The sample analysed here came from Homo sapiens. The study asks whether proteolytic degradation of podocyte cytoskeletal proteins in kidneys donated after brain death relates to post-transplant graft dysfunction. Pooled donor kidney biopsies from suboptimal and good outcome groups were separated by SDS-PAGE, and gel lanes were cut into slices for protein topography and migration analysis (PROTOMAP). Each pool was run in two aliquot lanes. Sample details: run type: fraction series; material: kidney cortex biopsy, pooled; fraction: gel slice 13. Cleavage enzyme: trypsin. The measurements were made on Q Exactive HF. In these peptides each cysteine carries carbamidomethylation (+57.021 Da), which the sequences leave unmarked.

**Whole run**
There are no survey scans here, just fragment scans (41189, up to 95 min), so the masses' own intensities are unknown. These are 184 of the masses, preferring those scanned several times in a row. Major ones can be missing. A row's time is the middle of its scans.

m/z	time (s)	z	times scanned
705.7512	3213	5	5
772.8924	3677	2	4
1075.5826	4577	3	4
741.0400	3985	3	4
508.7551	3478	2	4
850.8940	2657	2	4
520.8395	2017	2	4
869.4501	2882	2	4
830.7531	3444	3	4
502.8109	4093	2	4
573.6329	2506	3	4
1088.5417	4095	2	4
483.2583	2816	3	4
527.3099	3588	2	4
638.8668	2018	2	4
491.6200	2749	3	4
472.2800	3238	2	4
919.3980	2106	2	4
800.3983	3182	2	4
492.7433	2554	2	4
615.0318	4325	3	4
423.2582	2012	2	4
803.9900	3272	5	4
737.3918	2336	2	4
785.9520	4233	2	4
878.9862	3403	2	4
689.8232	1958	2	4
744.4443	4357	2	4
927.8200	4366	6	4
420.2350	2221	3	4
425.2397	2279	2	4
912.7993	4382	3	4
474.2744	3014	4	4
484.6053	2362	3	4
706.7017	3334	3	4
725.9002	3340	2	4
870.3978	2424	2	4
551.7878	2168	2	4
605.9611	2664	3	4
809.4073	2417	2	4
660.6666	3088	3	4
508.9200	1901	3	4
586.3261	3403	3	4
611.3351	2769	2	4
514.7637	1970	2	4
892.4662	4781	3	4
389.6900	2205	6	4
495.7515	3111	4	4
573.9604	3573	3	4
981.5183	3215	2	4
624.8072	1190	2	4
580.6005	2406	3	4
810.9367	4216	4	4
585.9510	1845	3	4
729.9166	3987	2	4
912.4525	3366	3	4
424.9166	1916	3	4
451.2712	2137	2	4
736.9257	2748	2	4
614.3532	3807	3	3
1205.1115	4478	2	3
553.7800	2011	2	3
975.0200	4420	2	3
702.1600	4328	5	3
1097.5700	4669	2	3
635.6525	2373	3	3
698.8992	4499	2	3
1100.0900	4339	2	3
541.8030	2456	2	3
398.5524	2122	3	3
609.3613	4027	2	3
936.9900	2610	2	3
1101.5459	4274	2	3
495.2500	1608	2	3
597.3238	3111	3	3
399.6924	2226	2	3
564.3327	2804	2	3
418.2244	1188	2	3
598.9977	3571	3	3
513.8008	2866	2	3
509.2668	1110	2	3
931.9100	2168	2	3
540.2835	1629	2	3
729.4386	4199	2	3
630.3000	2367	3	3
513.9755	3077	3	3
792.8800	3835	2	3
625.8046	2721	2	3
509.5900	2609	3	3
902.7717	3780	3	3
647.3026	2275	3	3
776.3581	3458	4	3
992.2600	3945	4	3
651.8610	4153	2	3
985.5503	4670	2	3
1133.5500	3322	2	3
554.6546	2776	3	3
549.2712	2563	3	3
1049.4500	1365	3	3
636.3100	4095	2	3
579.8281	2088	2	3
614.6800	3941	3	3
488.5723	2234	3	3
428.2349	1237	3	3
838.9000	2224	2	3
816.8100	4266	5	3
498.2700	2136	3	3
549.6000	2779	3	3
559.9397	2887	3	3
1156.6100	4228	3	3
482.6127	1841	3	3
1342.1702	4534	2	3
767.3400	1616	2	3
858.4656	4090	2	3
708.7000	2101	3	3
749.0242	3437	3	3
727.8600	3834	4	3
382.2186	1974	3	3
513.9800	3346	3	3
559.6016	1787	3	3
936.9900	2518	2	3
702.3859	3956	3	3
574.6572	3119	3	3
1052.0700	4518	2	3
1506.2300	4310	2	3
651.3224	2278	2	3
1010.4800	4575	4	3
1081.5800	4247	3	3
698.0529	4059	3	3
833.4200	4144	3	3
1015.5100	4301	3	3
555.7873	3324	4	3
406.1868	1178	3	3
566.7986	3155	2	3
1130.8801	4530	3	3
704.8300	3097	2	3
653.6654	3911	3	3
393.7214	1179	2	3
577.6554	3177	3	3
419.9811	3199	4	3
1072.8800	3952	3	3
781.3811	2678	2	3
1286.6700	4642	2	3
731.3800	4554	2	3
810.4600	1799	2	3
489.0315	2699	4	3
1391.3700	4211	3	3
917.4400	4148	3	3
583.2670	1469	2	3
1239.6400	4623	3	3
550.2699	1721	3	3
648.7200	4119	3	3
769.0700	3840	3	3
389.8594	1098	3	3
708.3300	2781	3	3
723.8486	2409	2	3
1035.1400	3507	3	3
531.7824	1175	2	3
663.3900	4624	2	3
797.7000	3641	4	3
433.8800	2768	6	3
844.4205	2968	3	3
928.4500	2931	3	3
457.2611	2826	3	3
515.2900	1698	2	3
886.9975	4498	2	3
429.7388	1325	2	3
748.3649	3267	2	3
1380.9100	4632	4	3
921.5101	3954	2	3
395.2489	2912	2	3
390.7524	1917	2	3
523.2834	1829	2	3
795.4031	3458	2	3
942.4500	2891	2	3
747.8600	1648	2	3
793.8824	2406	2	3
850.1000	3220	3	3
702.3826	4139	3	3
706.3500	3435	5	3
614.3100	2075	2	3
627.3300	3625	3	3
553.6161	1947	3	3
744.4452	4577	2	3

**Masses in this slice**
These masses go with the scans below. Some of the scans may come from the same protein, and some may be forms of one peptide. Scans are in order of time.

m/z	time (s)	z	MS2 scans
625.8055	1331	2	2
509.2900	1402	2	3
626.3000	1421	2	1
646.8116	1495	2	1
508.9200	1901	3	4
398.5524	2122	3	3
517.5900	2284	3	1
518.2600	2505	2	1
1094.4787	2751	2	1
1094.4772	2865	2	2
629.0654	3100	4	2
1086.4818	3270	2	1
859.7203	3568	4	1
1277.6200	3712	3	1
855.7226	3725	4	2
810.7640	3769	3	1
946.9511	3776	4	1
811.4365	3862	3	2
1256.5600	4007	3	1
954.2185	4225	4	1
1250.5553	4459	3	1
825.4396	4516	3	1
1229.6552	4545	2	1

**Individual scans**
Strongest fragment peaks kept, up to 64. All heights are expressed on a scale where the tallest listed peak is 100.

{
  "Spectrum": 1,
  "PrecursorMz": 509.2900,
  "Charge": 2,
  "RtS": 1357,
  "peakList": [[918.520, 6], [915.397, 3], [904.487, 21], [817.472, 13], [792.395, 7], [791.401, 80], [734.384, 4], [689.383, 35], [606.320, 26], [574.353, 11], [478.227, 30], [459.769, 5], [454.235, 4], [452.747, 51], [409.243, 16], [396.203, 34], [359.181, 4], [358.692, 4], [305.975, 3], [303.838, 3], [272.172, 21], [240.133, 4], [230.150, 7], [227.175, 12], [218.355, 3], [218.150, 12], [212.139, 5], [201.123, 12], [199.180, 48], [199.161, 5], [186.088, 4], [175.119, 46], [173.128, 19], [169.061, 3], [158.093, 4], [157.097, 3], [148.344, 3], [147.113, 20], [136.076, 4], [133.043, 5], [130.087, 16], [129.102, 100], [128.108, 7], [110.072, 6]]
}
Plausible peptides:
1. ILGQKSTDR - 0.99
Protein: Dihydrolipoyl dehydrogenase, mitochondrial (DLD, P09622)
Assignments: y7 at 791.401 | y8²⁺ at 452.747 | a2 at 199.180 | y1 at 175.119 | y7²⁺ at 396.203 | y4 at 478.227 | y5 at 606.320 | y8 at 904.487 | b2 at 227.175 | internal GQ at 186.088 | y6-H2O²⁺ at 358.692 | y6-NH3²⁺ at 359.181 | y6 at 734.384 | y1-NH3 at 158.093

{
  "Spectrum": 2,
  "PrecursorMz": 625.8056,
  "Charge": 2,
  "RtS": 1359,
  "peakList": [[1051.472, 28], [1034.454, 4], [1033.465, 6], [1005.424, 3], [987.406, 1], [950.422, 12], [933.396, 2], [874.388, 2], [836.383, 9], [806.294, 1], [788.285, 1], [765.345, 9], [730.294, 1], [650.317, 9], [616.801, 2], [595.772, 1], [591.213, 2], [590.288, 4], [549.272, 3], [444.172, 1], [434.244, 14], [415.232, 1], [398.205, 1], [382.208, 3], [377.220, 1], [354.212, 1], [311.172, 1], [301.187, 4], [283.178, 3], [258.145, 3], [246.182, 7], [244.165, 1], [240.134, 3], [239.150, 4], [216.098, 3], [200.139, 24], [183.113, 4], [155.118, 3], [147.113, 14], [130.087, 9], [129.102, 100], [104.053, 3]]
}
Plausible peptides:
1. AKTNADTDGMVK - 0.99
Protein: Dihydrolipoyl dehydrogenase, mitochondrial (DLD, P09622)
Assignments: y1-H2O at 129.102 | y10 at 1051.472 | b2 at 200.139 | y1 at 147.113 | y4 at 434.244 | y9 at 950.422 | y8 at 836.383 | y6 at 650.317 | y1-NH3 at 130.087 | y7 at 765.345 | y2 at 246.182 | y10-H2O at 1033.465 | y11²⁺ at 590.288 | b2-NH3 at 183.113 | b3 at 301.187 | y10-NH3 at 1034.454 | y5 at 549.272 | imm M at 104.053 | internal TN at 216.098 | b10 at 1005.424 | b3-H2O at 283.178 | b9 at 874.388 | y9-NH3 at 933.396 | precursor-H2O²⁺ at 616.801 | b4-NH3 at 398.205 | y3 at 377.220 | b4 at 415.232

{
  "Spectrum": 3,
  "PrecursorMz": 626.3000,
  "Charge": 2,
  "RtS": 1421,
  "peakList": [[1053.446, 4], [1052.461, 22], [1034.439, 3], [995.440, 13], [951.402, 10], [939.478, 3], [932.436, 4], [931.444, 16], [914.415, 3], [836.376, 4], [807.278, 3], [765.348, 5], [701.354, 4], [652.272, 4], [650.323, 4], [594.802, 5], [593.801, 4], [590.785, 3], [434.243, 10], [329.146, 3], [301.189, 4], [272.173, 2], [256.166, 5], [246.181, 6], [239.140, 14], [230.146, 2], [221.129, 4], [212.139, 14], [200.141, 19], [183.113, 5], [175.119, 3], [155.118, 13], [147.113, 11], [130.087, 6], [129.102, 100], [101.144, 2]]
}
Relative to scan 2, the neutral mass is about 0.99 Da heavier. Shared peaks include that scan's b2, b3, y1, y2, y4, y6, y7 and y8. Shifted by that mass, divided by the ion's charge: that scan's y9 to 951.402, y10 to 1052.461, y11²⁺ to 590.785.
Plausible peptides:
1. AKTN(deam)ADTDGMVK - 0.98
Protein: Dihydrolipoyl dehydrogenase, mitochondrial (DLD, P09622)
Assignments: y1-H2O at 129.102 | y10 at 1052.461 | b2 at 200.141 | y1 at 147.113 | y4 at 434.243 | y9 at 951.402 | y2 at 246.181 | y1-NH3 at 130.087 | y7 at 765.348 | b2-NH3 at 183.113 | y6 at 650.323 | b3 at 301.189 | y8 at 836.376 | y11²⁺ at 590.785 | y10-H2O at 1034.439

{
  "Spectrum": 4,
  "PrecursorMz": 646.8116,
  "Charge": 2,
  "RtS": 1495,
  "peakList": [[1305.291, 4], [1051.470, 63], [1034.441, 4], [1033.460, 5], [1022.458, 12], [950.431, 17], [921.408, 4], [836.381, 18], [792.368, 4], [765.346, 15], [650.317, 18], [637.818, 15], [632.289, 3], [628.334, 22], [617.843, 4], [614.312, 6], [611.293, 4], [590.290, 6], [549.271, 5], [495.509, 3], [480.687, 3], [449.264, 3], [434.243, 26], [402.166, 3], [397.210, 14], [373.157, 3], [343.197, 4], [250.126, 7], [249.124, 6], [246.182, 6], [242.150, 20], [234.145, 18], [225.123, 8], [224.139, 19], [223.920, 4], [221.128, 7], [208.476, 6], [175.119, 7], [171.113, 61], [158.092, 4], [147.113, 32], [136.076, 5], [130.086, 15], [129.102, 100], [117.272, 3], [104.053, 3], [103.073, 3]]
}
Against scan 2, this peptide measures about 42.01 Da heavier. Recurring here: that scan's y4, y5, y6, y7, y8, y9, y10 and y11²⁺. Shifted by that mass: scan 2's b2 to 242.150, b3 to 343.197.
Plausible peptides:
1. (ac)-AKTNADTDGMVK - 0.50
2. AK(ac)TNADTDGMVK - 0.40
Protein: Dihydrolipoyl dehydrogenase, mitochondrial (DLD, P09622)
Assignments for the first candidate: y1-H2O at 129.102 | y10 at 1051.470 | y1 at 147.113 | y4 at 434.243 | b2 at 242.150 | b2-H2O at 224.139 | y6 at 650.317 | y8 at 836.381 | y9 at 950.431 | y7 at 765.346 | y1-NH3 at 130.086 | b2-NH3 at 225.123 | y11²⁺ at 590.290 | y2 at 246.182 | y5 at 549.271 | y10-H2O at 1033.460 | y10-NH3 at 1034.441 | b3 at 343.197 | imm M at 104.053

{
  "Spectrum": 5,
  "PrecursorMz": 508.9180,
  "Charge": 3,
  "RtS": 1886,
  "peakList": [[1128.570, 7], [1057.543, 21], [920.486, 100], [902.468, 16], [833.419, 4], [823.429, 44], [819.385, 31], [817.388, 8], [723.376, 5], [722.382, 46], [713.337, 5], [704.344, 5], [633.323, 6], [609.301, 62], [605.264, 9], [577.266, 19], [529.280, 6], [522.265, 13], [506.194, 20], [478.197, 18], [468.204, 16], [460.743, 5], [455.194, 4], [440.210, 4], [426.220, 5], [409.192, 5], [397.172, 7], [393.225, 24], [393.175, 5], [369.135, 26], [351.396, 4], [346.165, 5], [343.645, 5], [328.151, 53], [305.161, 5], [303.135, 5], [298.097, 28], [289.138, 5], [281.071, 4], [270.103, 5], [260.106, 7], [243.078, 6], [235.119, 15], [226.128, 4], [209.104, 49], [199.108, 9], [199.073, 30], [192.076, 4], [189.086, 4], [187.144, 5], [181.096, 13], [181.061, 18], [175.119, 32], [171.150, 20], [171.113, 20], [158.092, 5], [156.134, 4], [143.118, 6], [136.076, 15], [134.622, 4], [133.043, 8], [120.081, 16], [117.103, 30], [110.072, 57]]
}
Plausible peptides:
1. VCHAHPTLSEAFR - 0.99
Protein: Dihydrolipoyl dehydrogenase, mitochondrial (DLD, P09622)
Assignments: y8 at 920.486 | y5 at 609.301 | imm H at 110.072 | internal HA at 209.104 | y6 at 722.382 | y7 at 823.429 | y1 at 175.119 | internal CH at 298.097 | internal CHA at 369.135 | y3 at 393.225 | y9 at 1057.543 | internal CHAH at 506.194 | internal PT-CO at 171.113 | a5 at 577.266 | imm F at 120.081 | y8-H2O at 902.468 | b4 at 468.204 | internal HP at 235.119 | y4 at 522.265 | internal PT-H2O at 181.096 | b5 at 605.264 | internal PT at 199.108 | imm C(cam) at 133.043 | b3 at 397.172 | b2 at 260.106 | y10 at 1128.570 | y11²⁺ at 633.323 | y9²⁺ at 529.280 | y8²⁺ at 460.743 | b7-H2O²⁺ at 393.175 | y12²⁺ at 713.337 | internal CH-CO at 270.103 | b5²⁺ at 303.135 | y12-H2O²⁺ at 704.344 | y1-NH3 at 158.092 | internal HAH at 346.165 | y2-NH3 at 305.161 | a4 at 440.210

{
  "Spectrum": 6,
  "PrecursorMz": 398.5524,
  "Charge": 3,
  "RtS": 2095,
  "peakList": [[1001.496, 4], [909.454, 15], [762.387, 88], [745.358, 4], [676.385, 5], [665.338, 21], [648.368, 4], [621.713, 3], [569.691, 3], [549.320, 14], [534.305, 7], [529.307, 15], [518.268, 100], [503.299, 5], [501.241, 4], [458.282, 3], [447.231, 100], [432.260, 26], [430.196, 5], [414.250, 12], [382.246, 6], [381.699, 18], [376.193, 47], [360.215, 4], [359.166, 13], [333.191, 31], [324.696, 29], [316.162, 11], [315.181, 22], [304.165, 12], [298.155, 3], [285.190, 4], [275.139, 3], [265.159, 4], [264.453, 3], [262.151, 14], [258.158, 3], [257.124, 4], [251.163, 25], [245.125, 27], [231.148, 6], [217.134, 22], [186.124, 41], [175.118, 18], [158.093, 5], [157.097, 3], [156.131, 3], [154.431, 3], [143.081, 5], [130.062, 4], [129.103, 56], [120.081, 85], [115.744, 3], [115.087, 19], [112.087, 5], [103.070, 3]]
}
Plausible peptides:
1. VGKFPFAANSR - 0.99
Protein: Dihydrolipoyl dehydrogenase, mitochondrial (DLD, P09622)
Assignments: y4 at 447.231 | y5 at 518.268 | y7 at 762.387 | imm F at 120.081 | a2 at 129.103 | y3 at 376.193 | internal GK at 186.124 | internal GKF at 333.191 | y2-NH3 at 245.125 | b4 at 432.260 | y6 at 665.338 | internal AA-CO at 115.087 | y1 at 175.118 | y7²⁺ at 381.699 | y8 at 909.454 | b5 at 529.307 | y2 at 262.151 | y3-NH3 at 359.166 | b4-H2O at 414.250 | internal AA at 143.081 | b6 at 676.385 | y1-NH3 at 158.093 | imm R-NH3 at 112.087 | y4-NH3 at 430.196 | b5²⁺ at 265.159 | y5-NH3 at 501.241 | internal AAN at 257.124 | y7-NH3 at 745.358 | b3 at 285.190 | b2 at 157.097

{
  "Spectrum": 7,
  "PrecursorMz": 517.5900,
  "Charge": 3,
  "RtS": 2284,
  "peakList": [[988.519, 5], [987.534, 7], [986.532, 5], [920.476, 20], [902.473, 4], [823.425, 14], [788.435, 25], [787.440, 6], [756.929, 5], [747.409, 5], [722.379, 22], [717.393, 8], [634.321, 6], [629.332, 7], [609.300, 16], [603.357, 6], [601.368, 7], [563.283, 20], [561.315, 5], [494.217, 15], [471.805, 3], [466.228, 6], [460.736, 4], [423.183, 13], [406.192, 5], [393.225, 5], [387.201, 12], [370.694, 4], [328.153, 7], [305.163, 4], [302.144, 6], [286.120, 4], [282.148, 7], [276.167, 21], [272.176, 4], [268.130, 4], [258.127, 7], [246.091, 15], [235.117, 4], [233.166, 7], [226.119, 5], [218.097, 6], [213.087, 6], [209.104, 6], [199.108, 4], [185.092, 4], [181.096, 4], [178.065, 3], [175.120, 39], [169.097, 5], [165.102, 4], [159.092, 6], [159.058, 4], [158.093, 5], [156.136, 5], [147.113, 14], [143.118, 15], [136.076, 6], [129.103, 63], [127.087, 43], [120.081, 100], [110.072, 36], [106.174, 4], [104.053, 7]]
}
Compared with scan 5, the neutral mass is about 26.02 Da heavier. The peaks in common include that scan's y1, y3, y5, y6, y7 and y8. Moved by the same mass: scan 5's b2 to 286.120, b3 to 423.183, b4 to 494.217.
Plausible peptides:
1. (+26)-VCHAHPTLSEAFR - 0.90
Protein: Dihydrolipoyl dehydrogenase, mitochondrial (DLD, P09622)
Assignments: imm F at 120.081 | y1 at 175.120 | imm H at 110.072 | y6 at 722.379 | y8 at 920.476 | y5 at 609.300 | b4 at 494.217 | y7 at 823.425 | b3 at 423.183 | a2 at 258.127 | internal HA at 209.104 | b7-H2O²⁺ at 406.192 | y1-NH3 at 158.093 | y3 at 393.225 | y8-H2O at 902.473 | internal PT at 199.108 | internal PT-H2O at 181.096 | y2-NH3 at 305.163 | b2 at 286.120 | internal HP at 235.117

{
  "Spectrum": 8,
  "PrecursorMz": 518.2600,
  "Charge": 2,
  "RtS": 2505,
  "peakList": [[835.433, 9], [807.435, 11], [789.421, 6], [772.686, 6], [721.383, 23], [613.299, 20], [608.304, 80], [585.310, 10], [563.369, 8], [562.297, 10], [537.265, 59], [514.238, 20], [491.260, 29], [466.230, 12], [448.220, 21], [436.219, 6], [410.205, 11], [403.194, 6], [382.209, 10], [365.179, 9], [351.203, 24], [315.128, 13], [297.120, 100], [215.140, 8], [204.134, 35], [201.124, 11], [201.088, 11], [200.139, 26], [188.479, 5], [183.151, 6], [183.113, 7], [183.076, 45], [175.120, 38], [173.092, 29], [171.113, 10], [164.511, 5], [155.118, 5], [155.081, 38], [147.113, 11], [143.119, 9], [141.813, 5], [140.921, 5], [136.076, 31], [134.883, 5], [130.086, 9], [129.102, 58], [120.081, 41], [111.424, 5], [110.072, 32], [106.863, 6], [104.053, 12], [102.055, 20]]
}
Plausible peptides:
1. EANLAAS(fo)FGK - 0.90
Protein: Dihydrolipoyl dehydrogenase, mitochondrial (DLD, P09622)
Assignments: b3-H2O at 297.120 | y6 at 608.304 | y5 at 537.265 | y1-H2O at 129.102 | b2-H2O at 183.076 | imm F at 120.081 | y2 at 204.134 | a2 at 173.092 | y3 at 351.203 | y7 at 721.383 | y4-H2O at 448.220 | a1 at 102.055 | b3 at 315.128 | y4 at 466.230 | y1 at 147.113 | b2 at 201.088 | b4-H2O at 410.205 | y1-NH3 at 130.086 | y8 at 835.433

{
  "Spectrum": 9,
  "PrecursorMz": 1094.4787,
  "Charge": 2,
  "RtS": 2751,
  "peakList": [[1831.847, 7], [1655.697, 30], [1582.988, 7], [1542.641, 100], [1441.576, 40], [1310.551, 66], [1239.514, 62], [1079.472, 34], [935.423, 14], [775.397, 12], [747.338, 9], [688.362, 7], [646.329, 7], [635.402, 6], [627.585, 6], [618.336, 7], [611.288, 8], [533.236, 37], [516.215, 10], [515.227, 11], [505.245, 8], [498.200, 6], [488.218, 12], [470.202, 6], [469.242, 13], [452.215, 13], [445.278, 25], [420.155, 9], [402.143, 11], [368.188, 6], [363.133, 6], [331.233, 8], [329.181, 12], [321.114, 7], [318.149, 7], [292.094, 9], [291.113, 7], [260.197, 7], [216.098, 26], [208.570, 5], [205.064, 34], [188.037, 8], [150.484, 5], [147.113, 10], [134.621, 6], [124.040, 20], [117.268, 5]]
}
Plausible peptides:
1. GM(ox)SQLITMACGSCSNENALK - 0.99
Protein: 4-aminobutyrate aminotransferase, mitochondrial (ABAT, P80404)
Assignments: y14 at 1542.641 | y12 at 1310.551 | y11 at 1239.514 | y13 at 1441.576 | b5 at 533.236 | b2 at 205.064 | y10 at 1079.472 | y15 at 1655.697 | internal SQ at 216.098 | y4 at 445.278 | y8 at 935.423 | b5-CH4SO at 469.242 | internal SQL at 329.181 | y7 at 775.397 | b5-H2O at 515.227 | b4-H2O at 402.143 | b5-NH3 at 516.215 | y1 at 147.113 | b3 at 292.094 | b4 at 420.155 | y3 at 331.233 | a5 at 505.245 | y6 at 688.362 | b6 at 646.329 | y2 at 260.197 | internal M(ox)SQ at 363.133

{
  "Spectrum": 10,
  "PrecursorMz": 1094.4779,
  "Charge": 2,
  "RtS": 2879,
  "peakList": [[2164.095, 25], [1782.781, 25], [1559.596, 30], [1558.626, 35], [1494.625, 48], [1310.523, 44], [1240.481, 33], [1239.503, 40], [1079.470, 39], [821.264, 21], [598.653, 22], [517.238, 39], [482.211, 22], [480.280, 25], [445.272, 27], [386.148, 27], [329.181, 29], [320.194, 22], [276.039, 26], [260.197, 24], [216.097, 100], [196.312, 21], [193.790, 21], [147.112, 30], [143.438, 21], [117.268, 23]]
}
The same precursor as scan 9, but 2 min later. A modification may sit on another residue here, which would move the fragments between the two sites. The peaks in common include that scan's y1, y2, y4, y10, y11 and y12.
Plausible peptides:
1. GMSQLITM(ox)ACGSCSNENALK - 0.90
Protein: 4-aminobutyrate aminotransferase, mitochondrial (ABAT, P80404)
Assignments: y14-CH4SO at 1494.625 | y12 at 1310.523 | y11 at 1239.503 | y10 at 1079.470 | b5 at 517.238 | y14 at 1558.626 | y1 at 147.112 | internal SQL at 329.181 | y4 at 445.272 | b4-H2O at 386.148 | y2 at 260.197

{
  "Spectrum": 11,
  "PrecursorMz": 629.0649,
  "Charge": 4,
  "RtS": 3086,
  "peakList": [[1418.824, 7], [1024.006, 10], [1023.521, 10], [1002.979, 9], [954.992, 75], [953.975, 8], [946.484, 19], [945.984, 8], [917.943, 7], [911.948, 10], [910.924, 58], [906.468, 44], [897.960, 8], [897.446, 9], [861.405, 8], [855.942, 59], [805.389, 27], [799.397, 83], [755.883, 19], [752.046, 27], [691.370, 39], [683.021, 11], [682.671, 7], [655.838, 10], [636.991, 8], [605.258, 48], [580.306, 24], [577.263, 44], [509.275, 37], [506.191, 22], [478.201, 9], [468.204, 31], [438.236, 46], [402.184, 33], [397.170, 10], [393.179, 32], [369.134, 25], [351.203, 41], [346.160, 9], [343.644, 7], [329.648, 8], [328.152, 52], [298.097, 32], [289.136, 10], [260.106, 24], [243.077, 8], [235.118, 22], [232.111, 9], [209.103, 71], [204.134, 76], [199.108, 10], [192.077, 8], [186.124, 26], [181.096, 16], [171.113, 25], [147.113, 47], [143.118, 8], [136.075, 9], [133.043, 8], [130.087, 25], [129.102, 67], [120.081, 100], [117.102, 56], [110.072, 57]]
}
Relative to scan 5, this peptide measures about 988.50 Da heavier. Shared peaks include that scan's b2, b3, b4 and b5. Shifted by that mass, divided by the ion's charge: scan 5's y8²⁺ to 954.992 (y18²⁺ here), y9²⁺ to 1023.521 (y19²⁺ here).
Plausible peptides:
1. VCHAHPTLSEAFREANLAASFGK - 0.99
Protein: Dihydrolipoyl dehydrogenase, mitochondrial (DLD, P09622)
Assignments: imm F at 120.081 | y15²⁺ at 799.397 | y2 at 204.134 | y18²⁺ at 954.992 | internal HA at 209.103 | y1-H2O at 129.102 | y16²⁺ at 855.942 | b16²⁺ at 910.924 | imm H at 110.072 | b5 at 605.258 | y1 at 147.113 | y4 at 438.236 | a5 at 577.263 | y17²⁺ at 906.468 | y3 at 351.203 | y13²⁺ at 691.370 | y5 at 509.275 | b7²⁺ at 402.184 | b7-H2O²⁺ at 393.179 | internal CH at 298.097 | b4 at 468.204 | y22³⁺ at 805.389 | y21³⁺ at 752.046 | y2-H2O at 186.124 | internal CHA at 369.134 | internal PT-CO at 171.113 | y1-NH3 at 130.087 | b2 at 260.106 | y6 at 580.306 | internal CHAH at 506.191 | internal HP at 235.118 | y18-NH3²⁺ at 946.484 | y14²⁺ at 755.883 | internal PT-H2O at 181.096 | internal PT at 199.108 | y12²⁺ at 655.838 | y19²⁺ at 1023.521 | b3 at 397.170 | internal HAH at 346.160 | a2 at 232.111 | y17-H2O²⁺ at 897.446 | b18²⁺ at 1002.979 | y18³⁺ at 636.991 | imm C(cam) at 133.043 | y17-NH3²⁺ at 897.960 | y18-H2O²⁺ at 945.984

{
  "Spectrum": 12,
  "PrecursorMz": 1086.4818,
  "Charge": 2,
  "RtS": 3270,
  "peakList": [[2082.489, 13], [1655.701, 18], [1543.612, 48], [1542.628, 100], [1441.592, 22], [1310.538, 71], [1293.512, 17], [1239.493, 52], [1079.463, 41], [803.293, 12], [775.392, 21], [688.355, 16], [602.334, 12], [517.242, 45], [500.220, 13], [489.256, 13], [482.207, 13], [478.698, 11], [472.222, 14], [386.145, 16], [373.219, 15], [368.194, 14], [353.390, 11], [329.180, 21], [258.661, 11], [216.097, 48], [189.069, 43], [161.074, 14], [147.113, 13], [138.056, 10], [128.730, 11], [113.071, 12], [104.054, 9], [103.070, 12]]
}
Against scan 10, the neutral mass is about 15.99 Da lighter. The peaks in common include scan 10's b5, y1, y10, y11 and y12. Shifted by that mass: scan 10's y14 to 1542.628.
Plausible peptides:
1. GMSQLITMACGSCSNENALK - 0.99
Protein: 4-aminobutyrate aminotransferase, mitochondrial (ABAT, P80404)
Assignments: y14 at 1542.628 | y12 at 1310.538 | y11 at 1239.493 | internal SQ at 216.097 | b5 at 517.242 | b2 at 189.069 | y10 at 1079.463 | y13 at 1441.592 | internal SQL at 329.180 | y7 at 775.392 | y15 at 1655.701 | y12-NH3 at 1293.512 | b4-H2O at 386.145 | y6 at 688.355 | a2 at 161.074 | b5-NH3 at 500.220 | y1 at 147.113 | imm M at 104.054

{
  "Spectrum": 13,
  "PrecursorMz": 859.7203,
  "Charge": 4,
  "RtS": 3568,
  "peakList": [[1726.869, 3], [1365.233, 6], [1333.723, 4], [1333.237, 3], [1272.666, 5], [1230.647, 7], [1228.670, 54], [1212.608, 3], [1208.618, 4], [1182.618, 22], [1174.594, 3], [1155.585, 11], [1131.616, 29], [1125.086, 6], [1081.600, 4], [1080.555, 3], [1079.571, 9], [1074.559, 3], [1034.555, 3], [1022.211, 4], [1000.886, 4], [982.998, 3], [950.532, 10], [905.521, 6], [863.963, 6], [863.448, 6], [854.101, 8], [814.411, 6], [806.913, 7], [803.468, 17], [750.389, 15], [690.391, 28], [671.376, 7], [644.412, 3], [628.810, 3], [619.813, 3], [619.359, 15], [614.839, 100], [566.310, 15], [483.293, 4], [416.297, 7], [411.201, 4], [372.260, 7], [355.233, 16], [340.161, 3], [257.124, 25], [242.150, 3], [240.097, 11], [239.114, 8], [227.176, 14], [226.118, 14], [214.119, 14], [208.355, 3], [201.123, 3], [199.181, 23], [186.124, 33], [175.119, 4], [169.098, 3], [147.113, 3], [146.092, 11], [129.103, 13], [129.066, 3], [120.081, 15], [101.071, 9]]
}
Plausible peptides:
1. LIQQPQNASM(ox)FVNRPALGILPPENFVEKLR - 0.90
Protein: 4-aminobutyrate aminotransferase, mitochondrial (ABAT, P80404)
Assignments: y10²⁺ at 614.839 | y10 at 1228.670 | internal VN-CO at 186.124 | y9 at 1131.616 | b6-H2O at 690.391 | internal QQ at 257.124 | a2 at 199.181 | b3 at 355.233 | imm F at 120.081 | y9²⁺ at 566.310 | internal VN at 214.119 | internal QP at 226.118 | b2 at 227.176 | imm Q at 101.071 | y11²⁺ at 671.376 | y3 at 416.297 | y7 at 905.521 | y1 at 175.119 | b4 at 483.293 | internal PQNA at 411.201 | internal PQN at 340.161 | internal IQ at 242.150 | b18-NH3²⁺ at 982.998 | y8 at 1034.555 | internal PA at 169.098 | y5 at 644.412

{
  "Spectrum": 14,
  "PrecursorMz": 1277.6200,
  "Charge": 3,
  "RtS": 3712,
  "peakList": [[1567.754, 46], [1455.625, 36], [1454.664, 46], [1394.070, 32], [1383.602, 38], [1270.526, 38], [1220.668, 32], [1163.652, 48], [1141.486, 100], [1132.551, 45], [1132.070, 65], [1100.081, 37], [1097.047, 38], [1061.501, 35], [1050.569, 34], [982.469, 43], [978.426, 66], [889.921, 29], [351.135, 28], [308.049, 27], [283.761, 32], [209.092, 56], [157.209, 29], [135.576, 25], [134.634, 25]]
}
Plausible peptides:
1. STDRVLGAHILGPGAGEM(ox)VN(deam)EAALALEYGASCEDIAR - 0.65
2. STDRVLGAHILGP(ox)GAGEMVN(deam)EAALALEYGASCEDIAR - 0.10
Protein: Dihydrolipoyl dehydrogenase, mitochondrial (DLD, P09622), if the peptide is right
Assignments for the first candidate: y10 at 1141.486 | y9 at 978.426 | b11 at 1163.652 | y14 at 1567.754 | y13 at 1454.664 | b23²⁺ at 1132.551 | y11 at 1270.526 | b22²⁺ at 1097.047 | y12 at 1383.602 | b21²⁺ at 1061.501 | b10 at 1050.569 | b12 at 1220.668

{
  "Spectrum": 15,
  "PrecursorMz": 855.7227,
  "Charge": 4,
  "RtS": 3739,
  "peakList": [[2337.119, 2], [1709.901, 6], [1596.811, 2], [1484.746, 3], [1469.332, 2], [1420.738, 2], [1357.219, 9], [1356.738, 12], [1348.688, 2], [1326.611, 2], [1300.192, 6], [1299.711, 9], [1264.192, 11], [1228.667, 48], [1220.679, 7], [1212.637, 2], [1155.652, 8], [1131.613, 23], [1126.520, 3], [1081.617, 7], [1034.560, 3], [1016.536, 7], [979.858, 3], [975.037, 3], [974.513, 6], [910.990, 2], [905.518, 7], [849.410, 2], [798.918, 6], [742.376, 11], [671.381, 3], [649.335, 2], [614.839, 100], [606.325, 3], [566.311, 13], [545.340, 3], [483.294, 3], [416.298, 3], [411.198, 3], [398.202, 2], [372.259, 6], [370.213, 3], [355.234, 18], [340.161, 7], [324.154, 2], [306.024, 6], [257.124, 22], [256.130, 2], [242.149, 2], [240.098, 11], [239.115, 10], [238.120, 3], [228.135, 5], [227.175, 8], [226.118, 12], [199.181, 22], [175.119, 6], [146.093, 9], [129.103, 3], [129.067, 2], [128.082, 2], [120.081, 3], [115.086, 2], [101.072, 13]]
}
Relative to scan 13, the neutral mass is about 15.99 Da lighter. The peaks in common include that scan's y3, y7, y8, y9, y9²⁺, y10, y10²⁺ and y11²⁺.
Plausible peptides:
1. LIQQPQNASMFVNRPALGILPPENFVEKLR - 0.99
Protein: 4-aminobutyrate aminotransferase, mitochondrial (ABAT, P80404)
Assignments: y10²⁺ at 614.839 | y10 at 1228.667 | y9 at 1131.613 | a2 at 199.181 | internal QQ at 257.124 | b3 at 355.234 | y9²⁺ at 566.311 | imm Q at 101.072 | internal QP at 226.118 | y24²⁺ at 1356.738 | y22²⁺ at 1264.192 | y23²⁺ at 1299.711 | b2 at 227.175 | internal PQN at 340.161 | y19²⁺ at 1081.617 | y7 at 905.518 | y21²⁺ at 1220.679 | b18-H2O²⁺ at 974.513 | y1 at 175.119 | internal PQNA at 411.198 | y10-NH3²⁺ at 606.325 | y3 at 416.298 | imm F at 120.081 | y4 at 545.340 | y11²⁺ at 671.381 | b4 at 483.294 | y8 at 1034.560 | y26³⁺ at 979.858 | internal IQ at 242.149 | internal PPE at 324.154

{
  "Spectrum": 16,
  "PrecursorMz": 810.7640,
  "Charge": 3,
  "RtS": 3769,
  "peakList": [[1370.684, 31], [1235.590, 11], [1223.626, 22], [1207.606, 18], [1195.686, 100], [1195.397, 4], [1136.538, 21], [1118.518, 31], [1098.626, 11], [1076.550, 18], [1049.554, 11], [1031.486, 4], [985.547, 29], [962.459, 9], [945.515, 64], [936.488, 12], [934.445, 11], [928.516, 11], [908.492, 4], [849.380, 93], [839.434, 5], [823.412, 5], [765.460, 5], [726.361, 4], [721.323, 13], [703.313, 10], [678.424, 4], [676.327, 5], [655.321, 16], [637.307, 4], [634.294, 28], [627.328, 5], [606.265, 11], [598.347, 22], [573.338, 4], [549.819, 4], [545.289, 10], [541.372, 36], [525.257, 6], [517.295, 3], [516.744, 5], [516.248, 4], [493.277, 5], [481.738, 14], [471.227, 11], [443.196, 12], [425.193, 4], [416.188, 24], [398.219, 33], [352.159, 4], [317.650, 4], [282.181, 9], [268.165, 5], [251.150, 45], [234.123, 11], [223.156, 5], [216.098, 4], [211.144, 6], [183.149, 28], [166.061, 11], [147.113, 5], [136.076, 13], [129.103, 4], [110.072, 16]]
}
Plausible peptides:
1. M(ox)LD(-h2o)LYSQISSVPIGYSHPALLK - 0.85
Protein: 4-aminobutyrate aminotransferase, mitochondrial (ABAT, P80404)
Assignments: y11 at 1195.686 | b7 at 849.380 | y5 at 541.372 | b10-H2O at 1118.518 | y9 at 985.547 | b5 at 634.294 | internal PI-CO at 183.149 | y11²⁺ at 598.347 | b10 at 1136.538 | a11 at 1207.606 | imm H at 110.072 | internal PIGYSH at 655.321 | b6 at 721.323 | imm Y at 136.076 | b11 at 1235.590 | y8 at 928.516 | b4 at 471.227 | y10 at 1098.626 | b6-H2O at 703.313 | internal PAL at 282.181 | b8 at 962.459 | internal PI at 211.144 | internal PIG at 268.165 | y9²⁺ at 493.277 | y7 at 765.460 | y1 at 147.113 | y6 at 678.424 | internal SQ at 216.098 | y1-H2O at 129.103 | y10²⁺ at 549.819 | b9-H2O at 1031.486

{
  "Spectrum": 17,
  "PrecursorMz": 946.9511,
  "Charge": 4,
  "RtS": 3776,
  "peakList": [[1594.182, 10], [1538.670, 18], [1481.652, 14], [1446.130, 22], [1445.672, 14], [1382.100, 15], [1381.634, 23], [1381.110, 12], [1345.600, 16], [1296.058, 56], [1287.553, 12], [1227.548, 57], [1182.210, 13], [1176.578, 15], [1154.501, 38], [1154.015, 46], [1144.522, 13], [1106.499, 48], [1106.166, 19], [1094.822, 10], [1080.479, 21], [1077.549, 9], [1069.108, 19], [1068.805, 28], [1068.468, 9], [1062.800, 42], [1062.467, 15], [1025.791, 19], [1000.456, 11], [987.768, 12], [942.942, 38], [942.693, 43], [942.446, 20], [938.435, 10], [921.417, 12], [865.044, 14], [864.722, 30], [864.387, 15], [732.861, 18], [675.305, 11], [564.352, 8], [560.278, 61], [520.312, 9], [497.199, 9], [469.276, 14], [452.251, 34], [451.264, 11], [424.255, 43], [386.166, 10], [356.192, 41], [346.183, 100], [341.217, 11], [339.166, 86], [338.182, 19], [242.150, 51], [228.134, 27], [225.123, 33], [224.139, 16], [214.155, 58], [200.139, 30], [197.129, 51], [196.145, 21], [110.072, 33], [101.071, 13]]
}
Plausible peptides:
1. QLNIIQNAEAVHFFCNYEESRGNYLVDVDGNR - 0.99
Protein: 4-aminobutyrate aminotransferase, mitochondrial (ABAT, P80404)
Assignments: y3 at 346.183 | b3-NH3 at 339.166 | y5 at 560.278 | a2 at 214.155 | y20²⁺ at 1227.548 | y21²⁺ at 1296.058 | b2 at 242.150 | y28³⁺ iso1 at 1106.499 | y19²⁺ at 1154.015 | precursor-NH3⁴⁺ at 942.693 | b3 at 356.192 | precursor-NH3⁴⁺ iso1 at 942.942 | b4-NH3 at 452.251 | imm H at 110.072 | b2-NH3 at 225.123 | y21³⁺ iso1 at 864.722 | internal LN-CO at 200.139 | y27³⁺ iso1 at 1068.805 | internal LN at 228.134 | y18²⁺ at 1080.479 | precursor-H2O⁴⁺ at 942.446 | b3-H2O at 338.182 | y28³⁺ at 1106.166 | y26³⁺ at 1025.791 | y13²⁺ at 732.861 | b2-H2O at 224.139 | y22²⁺ at 1345.600 | y21³⁺ at 864.387 | y24²⁺ at 1445.672 | b4 at 469.276 | a1 at 101.071 | y25³⁺ at 987.768 | y21-NH3²⁺ at 1287.553 | y23²⁺ at 1381.110 | internal LNI at 341.217 | b4-H2O at 451.264 | y6 at 675.305 | y17²⁺ at 1000.456 | internal NAEA at 386.166 | y27³⁺ at 1068.468 | b10-H2O at 1077.549 | b5-H2O at 564.352

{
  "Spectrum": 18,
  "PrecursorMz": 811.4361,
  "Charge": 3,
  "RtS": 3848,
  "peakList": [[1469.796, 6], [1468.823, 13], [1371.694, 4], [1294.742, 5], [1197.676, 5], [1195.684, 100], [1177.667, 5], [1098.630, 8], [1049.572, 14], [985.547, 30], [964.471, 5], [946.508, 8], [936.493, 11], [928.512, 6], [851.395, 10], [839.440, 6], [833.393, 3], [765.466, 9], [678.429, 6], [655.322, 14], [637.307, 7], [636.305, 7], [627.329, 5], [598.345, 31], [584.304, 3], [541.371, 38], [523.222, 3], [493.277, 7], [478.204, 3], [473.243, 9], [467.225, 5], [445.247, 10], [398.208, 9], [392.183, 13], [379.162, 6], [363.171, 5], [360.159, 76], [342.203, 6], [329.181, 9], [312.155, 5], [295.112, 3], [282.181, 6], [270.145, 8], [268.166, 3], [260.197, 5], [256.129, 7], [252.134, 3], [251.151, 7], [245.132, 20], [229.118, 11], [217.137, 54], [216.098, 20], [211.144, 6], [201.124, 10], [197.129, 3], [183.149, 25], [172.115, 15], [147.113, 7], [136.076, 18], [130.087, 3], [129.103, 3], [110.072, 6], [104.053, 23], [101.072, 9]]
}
Relative to scan 16, the neutral mass is about 2.02 Da heavier. Shared peaks include that scan's y5, y6, y7, y9, y9²⁺, y10, y11 and y11²⁺. Shifted by that mass: that scan's b4 to 473.243, b5 to 636.305, b7 to 851.395.
Plausible peptides:
1. MLDLYSQISSVPIGYSHPALLK - 0.99
Protein: 4-aminobutyrate aminotransferase, mitochondrial (ABAT, P80404)
Assignments: y11 at 1195.684 | b3 at 360.159 | a2 at 217.137 | y5 at 541.371 | y11²⁺ at 598.345 | y9 at 985.547 | internal PI-CO at 183.149 | imm M at 104.053 | b2 at 245.132 | internal SQ at 216.098 | imm Y at 136.076 | internal PIGYSH at 655.322 | y14 at 1468.823 | internal DLY at 392.183 | internal LD at 229.118 | internal IS at 201.124 | b7 at 851.395 | a4 at 445.247 | y7 at 765.466 | internal SQI at 329.181 | b4 at 473.243 | imm Q at 101.072 | y10 at 1098.630 | y9²⁺ at 493.277 | b5 at 636.305 | y1 at 147.113 | internal YSQ at 379.162 | internal LDL at 342.203 | y6 at 678.429 | internal PI at 211.144 | internal PAL at 282.181 | imm H at 110.072 | y11-H2O at 1177.667 | y12 at 1294.742 | y2 at 260.197 | internal PIG at 268.166 | b7-H2O at 833.393 | y1-H2O at 129.103 | y1-NH3 at 130.087 | internal VP at 197.129

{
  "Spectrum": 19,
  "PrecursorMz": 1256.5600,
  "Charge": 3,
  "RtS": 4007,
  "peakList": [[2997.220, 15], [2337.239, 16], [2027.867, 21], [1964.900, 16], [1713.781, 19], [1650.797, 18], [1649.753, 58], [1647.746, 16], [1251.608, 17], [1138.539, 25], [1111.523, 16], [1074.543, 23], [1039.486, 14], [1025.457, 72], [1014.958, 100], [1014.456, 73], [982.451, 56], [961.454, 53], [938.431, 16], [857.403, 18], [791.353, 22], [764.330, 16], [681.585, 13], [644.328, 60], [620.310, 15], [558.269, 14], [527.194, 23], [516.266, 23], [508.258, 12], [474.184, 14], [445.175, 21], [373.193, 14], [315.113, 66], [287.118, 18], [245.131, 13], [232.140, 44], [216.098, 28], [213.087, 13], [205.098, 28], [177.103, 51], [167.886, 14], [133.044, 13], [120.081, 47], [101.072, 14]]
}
Plausible peptides:
1. GFSQEELETCMINQAPGCPDYSILSFM(ox)GAFHGR via the M+2 peak - 0.80
2. GFSQEELETCMIN(deam)QAPGCPDYSILSFM(ox)GAFHGR via the M+1 peak - 0.05
Protein: 4-aminobutyrate aminotransferase, mitochondrial (ABAT, P80404)
Assignments for the first candidate: y18²⁺ iso1 at 1014.958 | y18²⁺ at 1014.456 | y9 at 1025.457 | internal PGC at 315.113 | y6 at 644.328 | y18-CH4SO²⁺ at 982.451 | a2 at 177.103 | imm F at 120.081 | y2 at 232.140 | b2 at 205.098 | internal SQ at 216.098 | y10 at 1138.539 | internal PGCPD at 527.194 | y4 at 516.266 | y10-CH4SO at 1074.543 | b7 at 791.353 | y15 at 1713.781 | y15²⁺ at 857.403 | y11 at 1251.608 | y8 at 938.431 | internal SQEE at 474.184 | imm Q at 101.072 | internal PD at 213.087 | imm C(cam) at 133.044 | internal MI at 245.131

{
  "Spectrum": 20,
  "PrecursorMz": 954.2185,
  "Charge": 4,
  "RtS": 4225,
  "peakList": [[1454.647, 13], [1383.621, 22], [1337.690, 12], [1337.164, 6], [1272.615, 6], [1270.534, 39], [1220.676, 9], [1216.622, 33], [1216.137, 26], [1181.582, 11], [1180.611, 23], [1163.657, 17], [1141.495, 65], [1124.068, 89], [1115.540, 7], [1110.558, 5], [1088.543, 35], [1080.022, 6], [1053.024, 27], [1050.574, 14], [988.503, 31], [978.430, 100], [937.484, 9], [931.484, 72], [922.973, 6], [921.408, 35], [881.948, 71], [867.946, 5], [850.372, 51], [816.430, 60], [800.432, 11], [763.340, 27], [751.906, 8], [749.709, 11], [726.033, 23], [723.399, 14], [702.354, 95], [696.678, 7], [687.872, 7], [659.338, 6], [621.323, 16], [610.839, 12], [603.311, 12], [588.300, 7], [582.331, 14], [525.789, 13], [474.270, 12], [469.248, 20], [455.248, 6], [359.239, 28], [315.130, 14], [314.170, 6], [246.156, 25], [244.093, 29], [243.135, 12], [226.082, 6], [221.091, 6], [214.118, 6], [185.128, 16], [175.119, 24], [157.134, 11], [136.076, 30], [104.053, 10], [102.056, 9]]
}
Plausible peptides:
1. STDRVLGAHILGPGAGEMVNEAALALEYGASCEDIAR - 0.99
Protein: Dihydrolipoyl dehydrogenase, mitochondrial (DLD, P09622)
Assignments: y9 at 978.430 | b21³⁺ at 702.354 | b23²⁺ at 1124.068 | b19²⁺ at 931.484 | b18²⁺ at 881.948 | y10 at 1141.495 | b17²⁺ at 816.430 | y7 at 850.372 | y11 at 1270.534 | y8 at 921.408 | b22²⁺ at 1088.543 | b20²⁺ at 988.503 | imm Y at 136.076 | internal NE at 244.093 | y3 at 359.239 | b21²⁺ at 1053.024 | y6 at 763.340 | b25²⁺ at 1216.137 | y2 at 246.156 | y1 at 175.119 | b24²⁺ at 1180.611 | b22³⁺ at 726.033 | y12 at 1383.621 | b9²⁺ at 469.248 | b11 at 1163.657 | internal AL at 185.128 | b19³⁺ at 621.323 | internal NEA at 315.130 | b11²⁺ at 582.331 | b15²⁺ at 723.399 | b10 at 1050.574 | b10²⁺ at 525.789 | y13 at 1454.647 | y5 at 603.311 | y4 at 474.270 | internal LE at 243.135 | b12²⁺ at 610.839 | b8 at 800.432 | internal AL-CO at 157.134 | b23³⁺ at 749.709 | imm M at 104.053 | b12 at 1220.676 | b9 at 937.484 | imm E at 102.056 | b16²⁺ at 751.906 | b18³⁺ at 588.300 | b23-NH3²⁺ at 1115.540 | b14²⁺ at 687.872 | internal NE-H2O at 226.082 | internal ALE at 314.170 | b22-NH3²⁺ at 1080.022 | b20³⁺ at 659.338 | internal YG at 221.091 | internal VN at 214.118 | b19-NH3²⁺ at 922.973

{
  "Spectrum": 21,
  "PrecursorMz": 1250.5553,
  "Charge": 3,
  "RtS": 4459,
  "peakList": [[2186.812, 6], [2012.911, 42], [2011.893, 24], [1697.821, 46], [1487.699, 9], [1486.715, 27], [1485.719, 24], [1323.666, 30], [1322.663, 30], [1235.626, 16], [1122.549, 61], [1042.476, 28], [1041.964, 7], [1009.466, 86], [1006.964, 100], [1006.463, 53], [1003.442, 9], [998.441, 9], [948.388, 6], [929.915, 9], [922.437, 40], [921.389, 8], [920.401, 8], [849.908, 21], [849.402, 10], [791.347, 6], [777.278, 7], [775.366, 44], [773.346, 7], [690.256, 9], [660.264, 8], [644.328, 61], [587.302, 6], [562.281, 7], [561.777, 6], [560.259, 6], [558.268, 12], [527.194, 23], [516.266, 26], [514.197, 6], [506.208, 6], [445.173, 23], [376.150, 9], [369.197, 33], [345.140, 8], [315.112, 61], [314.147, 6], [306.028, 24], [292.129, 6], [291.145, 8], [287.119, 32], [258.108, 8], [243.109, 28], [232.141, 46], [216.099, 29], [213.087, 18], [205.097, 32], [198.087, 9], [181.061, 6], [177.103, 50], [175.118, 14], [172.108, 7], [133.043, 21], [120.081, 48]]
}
Plausible peptides:
1. GFSQEELETCMINQAPGCPDYSILSFMGAFHGR - 0.99
Protein: 4-aminobutyrate aminotransferase, mitochondrial (ABAT, P80404)
Assignments: y18²⁺ iso1 at 1006.964 | y9 at 1009.466 | y6 at 644.328 | internal PGC at 315.112 | y10 at 1122.549 | y18²⁺ at 1006.463 | a2 at 177.103 | imm F at 120.081 | y15 at 1697.821 | y2 at 232.141 | y7 at 775.366 | y18 iso1 at 2012.911 | y8 at 922.437 | y3 at 369.197 | b2 at 205.097 | y12 at 1322.663 | y12 iso1 at 1323.666 | internal SQ at 216.099 | internal NQ at 243.109 | y13 iso1 at 1486.715 | y4 at 516.266 | y13 at 1485.719 | y18 at 2011.893 | internal PGCPD at 527.194 | imm C(cam) at 133.043 | internal PD at 213.087 | y11 at 1235.626 | y1 at 175.118 | y15²⁺ at 849.402 | internal SQ-H2O at 198.087 | internal PDY at 376.150 | b9-H2O at 1003.442 | internal PGCPDY at 690.256 | b6-H2O at 660.264 | b8 at 920.401 | internal QE at 258.108 | internal SQE at 345.140 | b7-H2O at 773.346 | y10²⁺ iso1 at 562.281 | y19²⁺ at 1041.964 | internal NQA at 314.147 | y5 at 587.302 | b3 at 292.129 | b7 at 791.347 | y10²⁺ at 561.777 | internal TCMI at 506.208

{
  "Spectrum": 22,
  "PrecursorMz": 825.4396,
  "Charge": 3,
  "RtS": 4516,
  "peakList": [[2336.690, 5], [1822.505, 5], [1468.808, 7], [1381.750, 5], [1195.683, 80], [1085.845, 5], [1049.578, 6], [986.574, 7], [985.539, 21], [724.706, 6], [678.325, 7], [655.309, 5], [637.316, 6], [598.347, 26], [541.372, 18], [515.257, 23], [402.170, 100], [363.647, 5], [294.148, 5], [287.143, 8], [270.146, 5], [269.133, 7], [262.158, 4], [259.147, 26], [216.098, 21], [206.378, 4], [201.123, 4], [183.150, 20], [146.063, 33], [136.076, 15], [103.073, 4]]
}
Plausible peptides:
1. (+26)-M(ox)LDLYSQISSVPIGYSHPALLK - 0.40
Protein: 4-aminobutyrate aminotransferase, mitochondrial (ABAT, P80404), if the peptide is right
Assignments: b3 at 402.170 | y11 at 1195.683 | a1 at 146.063 | a2 at 259.147 | y11²⁺ at 598.347 | b4 at 515.257 | y9 at 985.539 | internal SQ at 216.098 | y5 at 541.372 | imm Y at 136.076 | b2 at 287.143 | b2-H2O at 269.133 | b5 at 678.325 | y14 at 1468.808 | internal IS at 201.123

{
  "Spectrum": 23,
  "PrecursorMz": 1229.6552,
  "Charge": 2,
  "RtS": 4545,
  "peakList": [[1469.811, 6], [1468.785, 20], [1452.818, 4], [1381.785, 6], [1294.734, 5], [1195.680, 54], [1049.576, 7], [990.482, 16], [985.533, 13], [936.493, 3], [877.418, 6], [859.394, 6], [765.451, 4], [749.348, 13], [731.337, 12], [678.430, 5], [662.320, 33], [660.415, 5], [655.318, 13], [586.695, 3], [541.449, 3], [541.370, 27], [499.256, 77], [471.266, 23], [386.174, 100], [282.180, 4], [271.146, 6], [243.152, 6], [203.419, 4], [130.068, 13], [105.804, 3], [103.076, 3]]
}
Compared with scan 18, the neutral mass is about 26.01 Da heavier. The peaks in common include that scan's y5, y6, y7, y9, y11 and y12. Moved by the same mass: that scan's b2 to 271.146, b3 to 386.174, b4 to 499.256, b5 to 662.320, b7 to 877.418.
Plausible peptides:
1. (+26)-MLDLYSQISSVPIGYSHPALLK - 0.90
Protein: 4-aminobutyrate aminotransferase, mitochondrial (ABAT, P80404)
Assignments: b3 at 386.174 | b4 at 499.256 | y11 at 1195.680 | b5 at 662.320 | y5 at 541.370 | a4 at 471.266 | b8 at 990.482 | internal PIGYSH at 655.318 | y9 at 985.533 | a1 at 130.068 | b6 at 749.348 | b6-H2O at 731.337 | b7-H2O at 859.394 | b7 at 877.418 | b2 at 271.146 | y13 at 1381.785 | a2 at 243.152 | y12 at 1294.734 | y6 at 678.430 | internal PAL at 282.180 | y7 at 765.451

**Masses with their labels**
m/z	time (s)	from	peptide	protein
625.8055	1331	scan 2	AKTNADTDGMVK	DLD
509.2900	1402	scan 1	ILGQKSTDR	DLD
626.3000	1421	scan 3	AKTN(deam)ADTDGMVK	DLD
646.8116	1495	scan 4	(ac)-AKTNADTDGMVK (site uncertain)	DLD
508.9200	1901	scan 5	VCHAHPTLSEAFR	DLD
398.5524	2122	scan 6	VGKFPFAANSR	DLD
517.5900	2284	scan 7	(+26)-VCHAHPTLSEAFR	DLD
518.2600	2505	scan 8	EANLAAS(fo)FGK	DLD
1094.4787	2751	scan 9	GM(ox)SQLITMACGSCSNENALK	ABAT
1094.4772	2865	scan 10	GMSQLITM(ox)ACGSCSNENALK	ABAT
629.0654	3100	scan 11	VCHAHPTLSEAFREANLAASFGK	DLD
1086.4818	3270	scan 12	GMSQLITMACGSCSNENALK	ABAT
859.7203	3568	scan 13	LIQQPQNASM(ox)FVNRPALGILPPENFVEKLR	ABAT
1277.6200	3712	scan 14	STDRVLGAHILGPGAGEM(ox)VN(deam)EAALALEYGASCEDIAR (uncertain)	DLD, if the peptide is right
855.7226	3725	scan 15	LIQQPQNASMFVNRPALGILPPENFVEKLR	ABAT
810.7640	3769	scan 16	M(ox)LD(-h2o)LYSQISSVPIGYSHPALLK	ABAT
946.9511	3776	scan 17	QLNIIQNAEAVHFFCNYEESRGNYLVDVDGNR	ABAT
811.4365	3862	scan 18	MLDLYSQISSVPIGYSHPALLK	ABAT
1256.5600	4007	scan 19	GFSQEELETCMINQAPGCPDYSILSFM(ox)GAFHGR via the M+2 peak (uncertain)	ABAT
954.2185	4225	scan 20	STDRVLGAHILGPGAGEMVNEAALALEYGASCEDIAR	DLD
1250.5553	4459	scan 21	GFSQEELETCMINQAPGCPDYSILSFMGAFHGR	ABAT
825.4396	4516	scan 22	(+26)-M(ox)LDLYSQISSVPIGYSHPALLK (only a guess)	ABAT, if the peptide is right
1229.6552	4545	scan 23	(+26)-MLDLYSQISSVPIGYSHPALLK	ABAT

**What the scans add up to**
- Scans 1, 2, 3, 4, 5, 6, 7, 8, 11 and 20: 7 peptides of Dihydrolipoyl dehydrogenase, mitochondrial (DLD, P09622). These scans cover residues 418-505 of its 509 residues. Scan 14 may belong here too.
- Scans 9, 10, 12, 13, 15, 16, 17, 18, 19, 21 and 23: 5 peptides of 4-aminobutyrate aminotransferase, mitochondrial (ABAT, P80404). These scans cover residues 61-144, 154-173 and 188-220 of its 500 residues. Scan 22 may belong here too.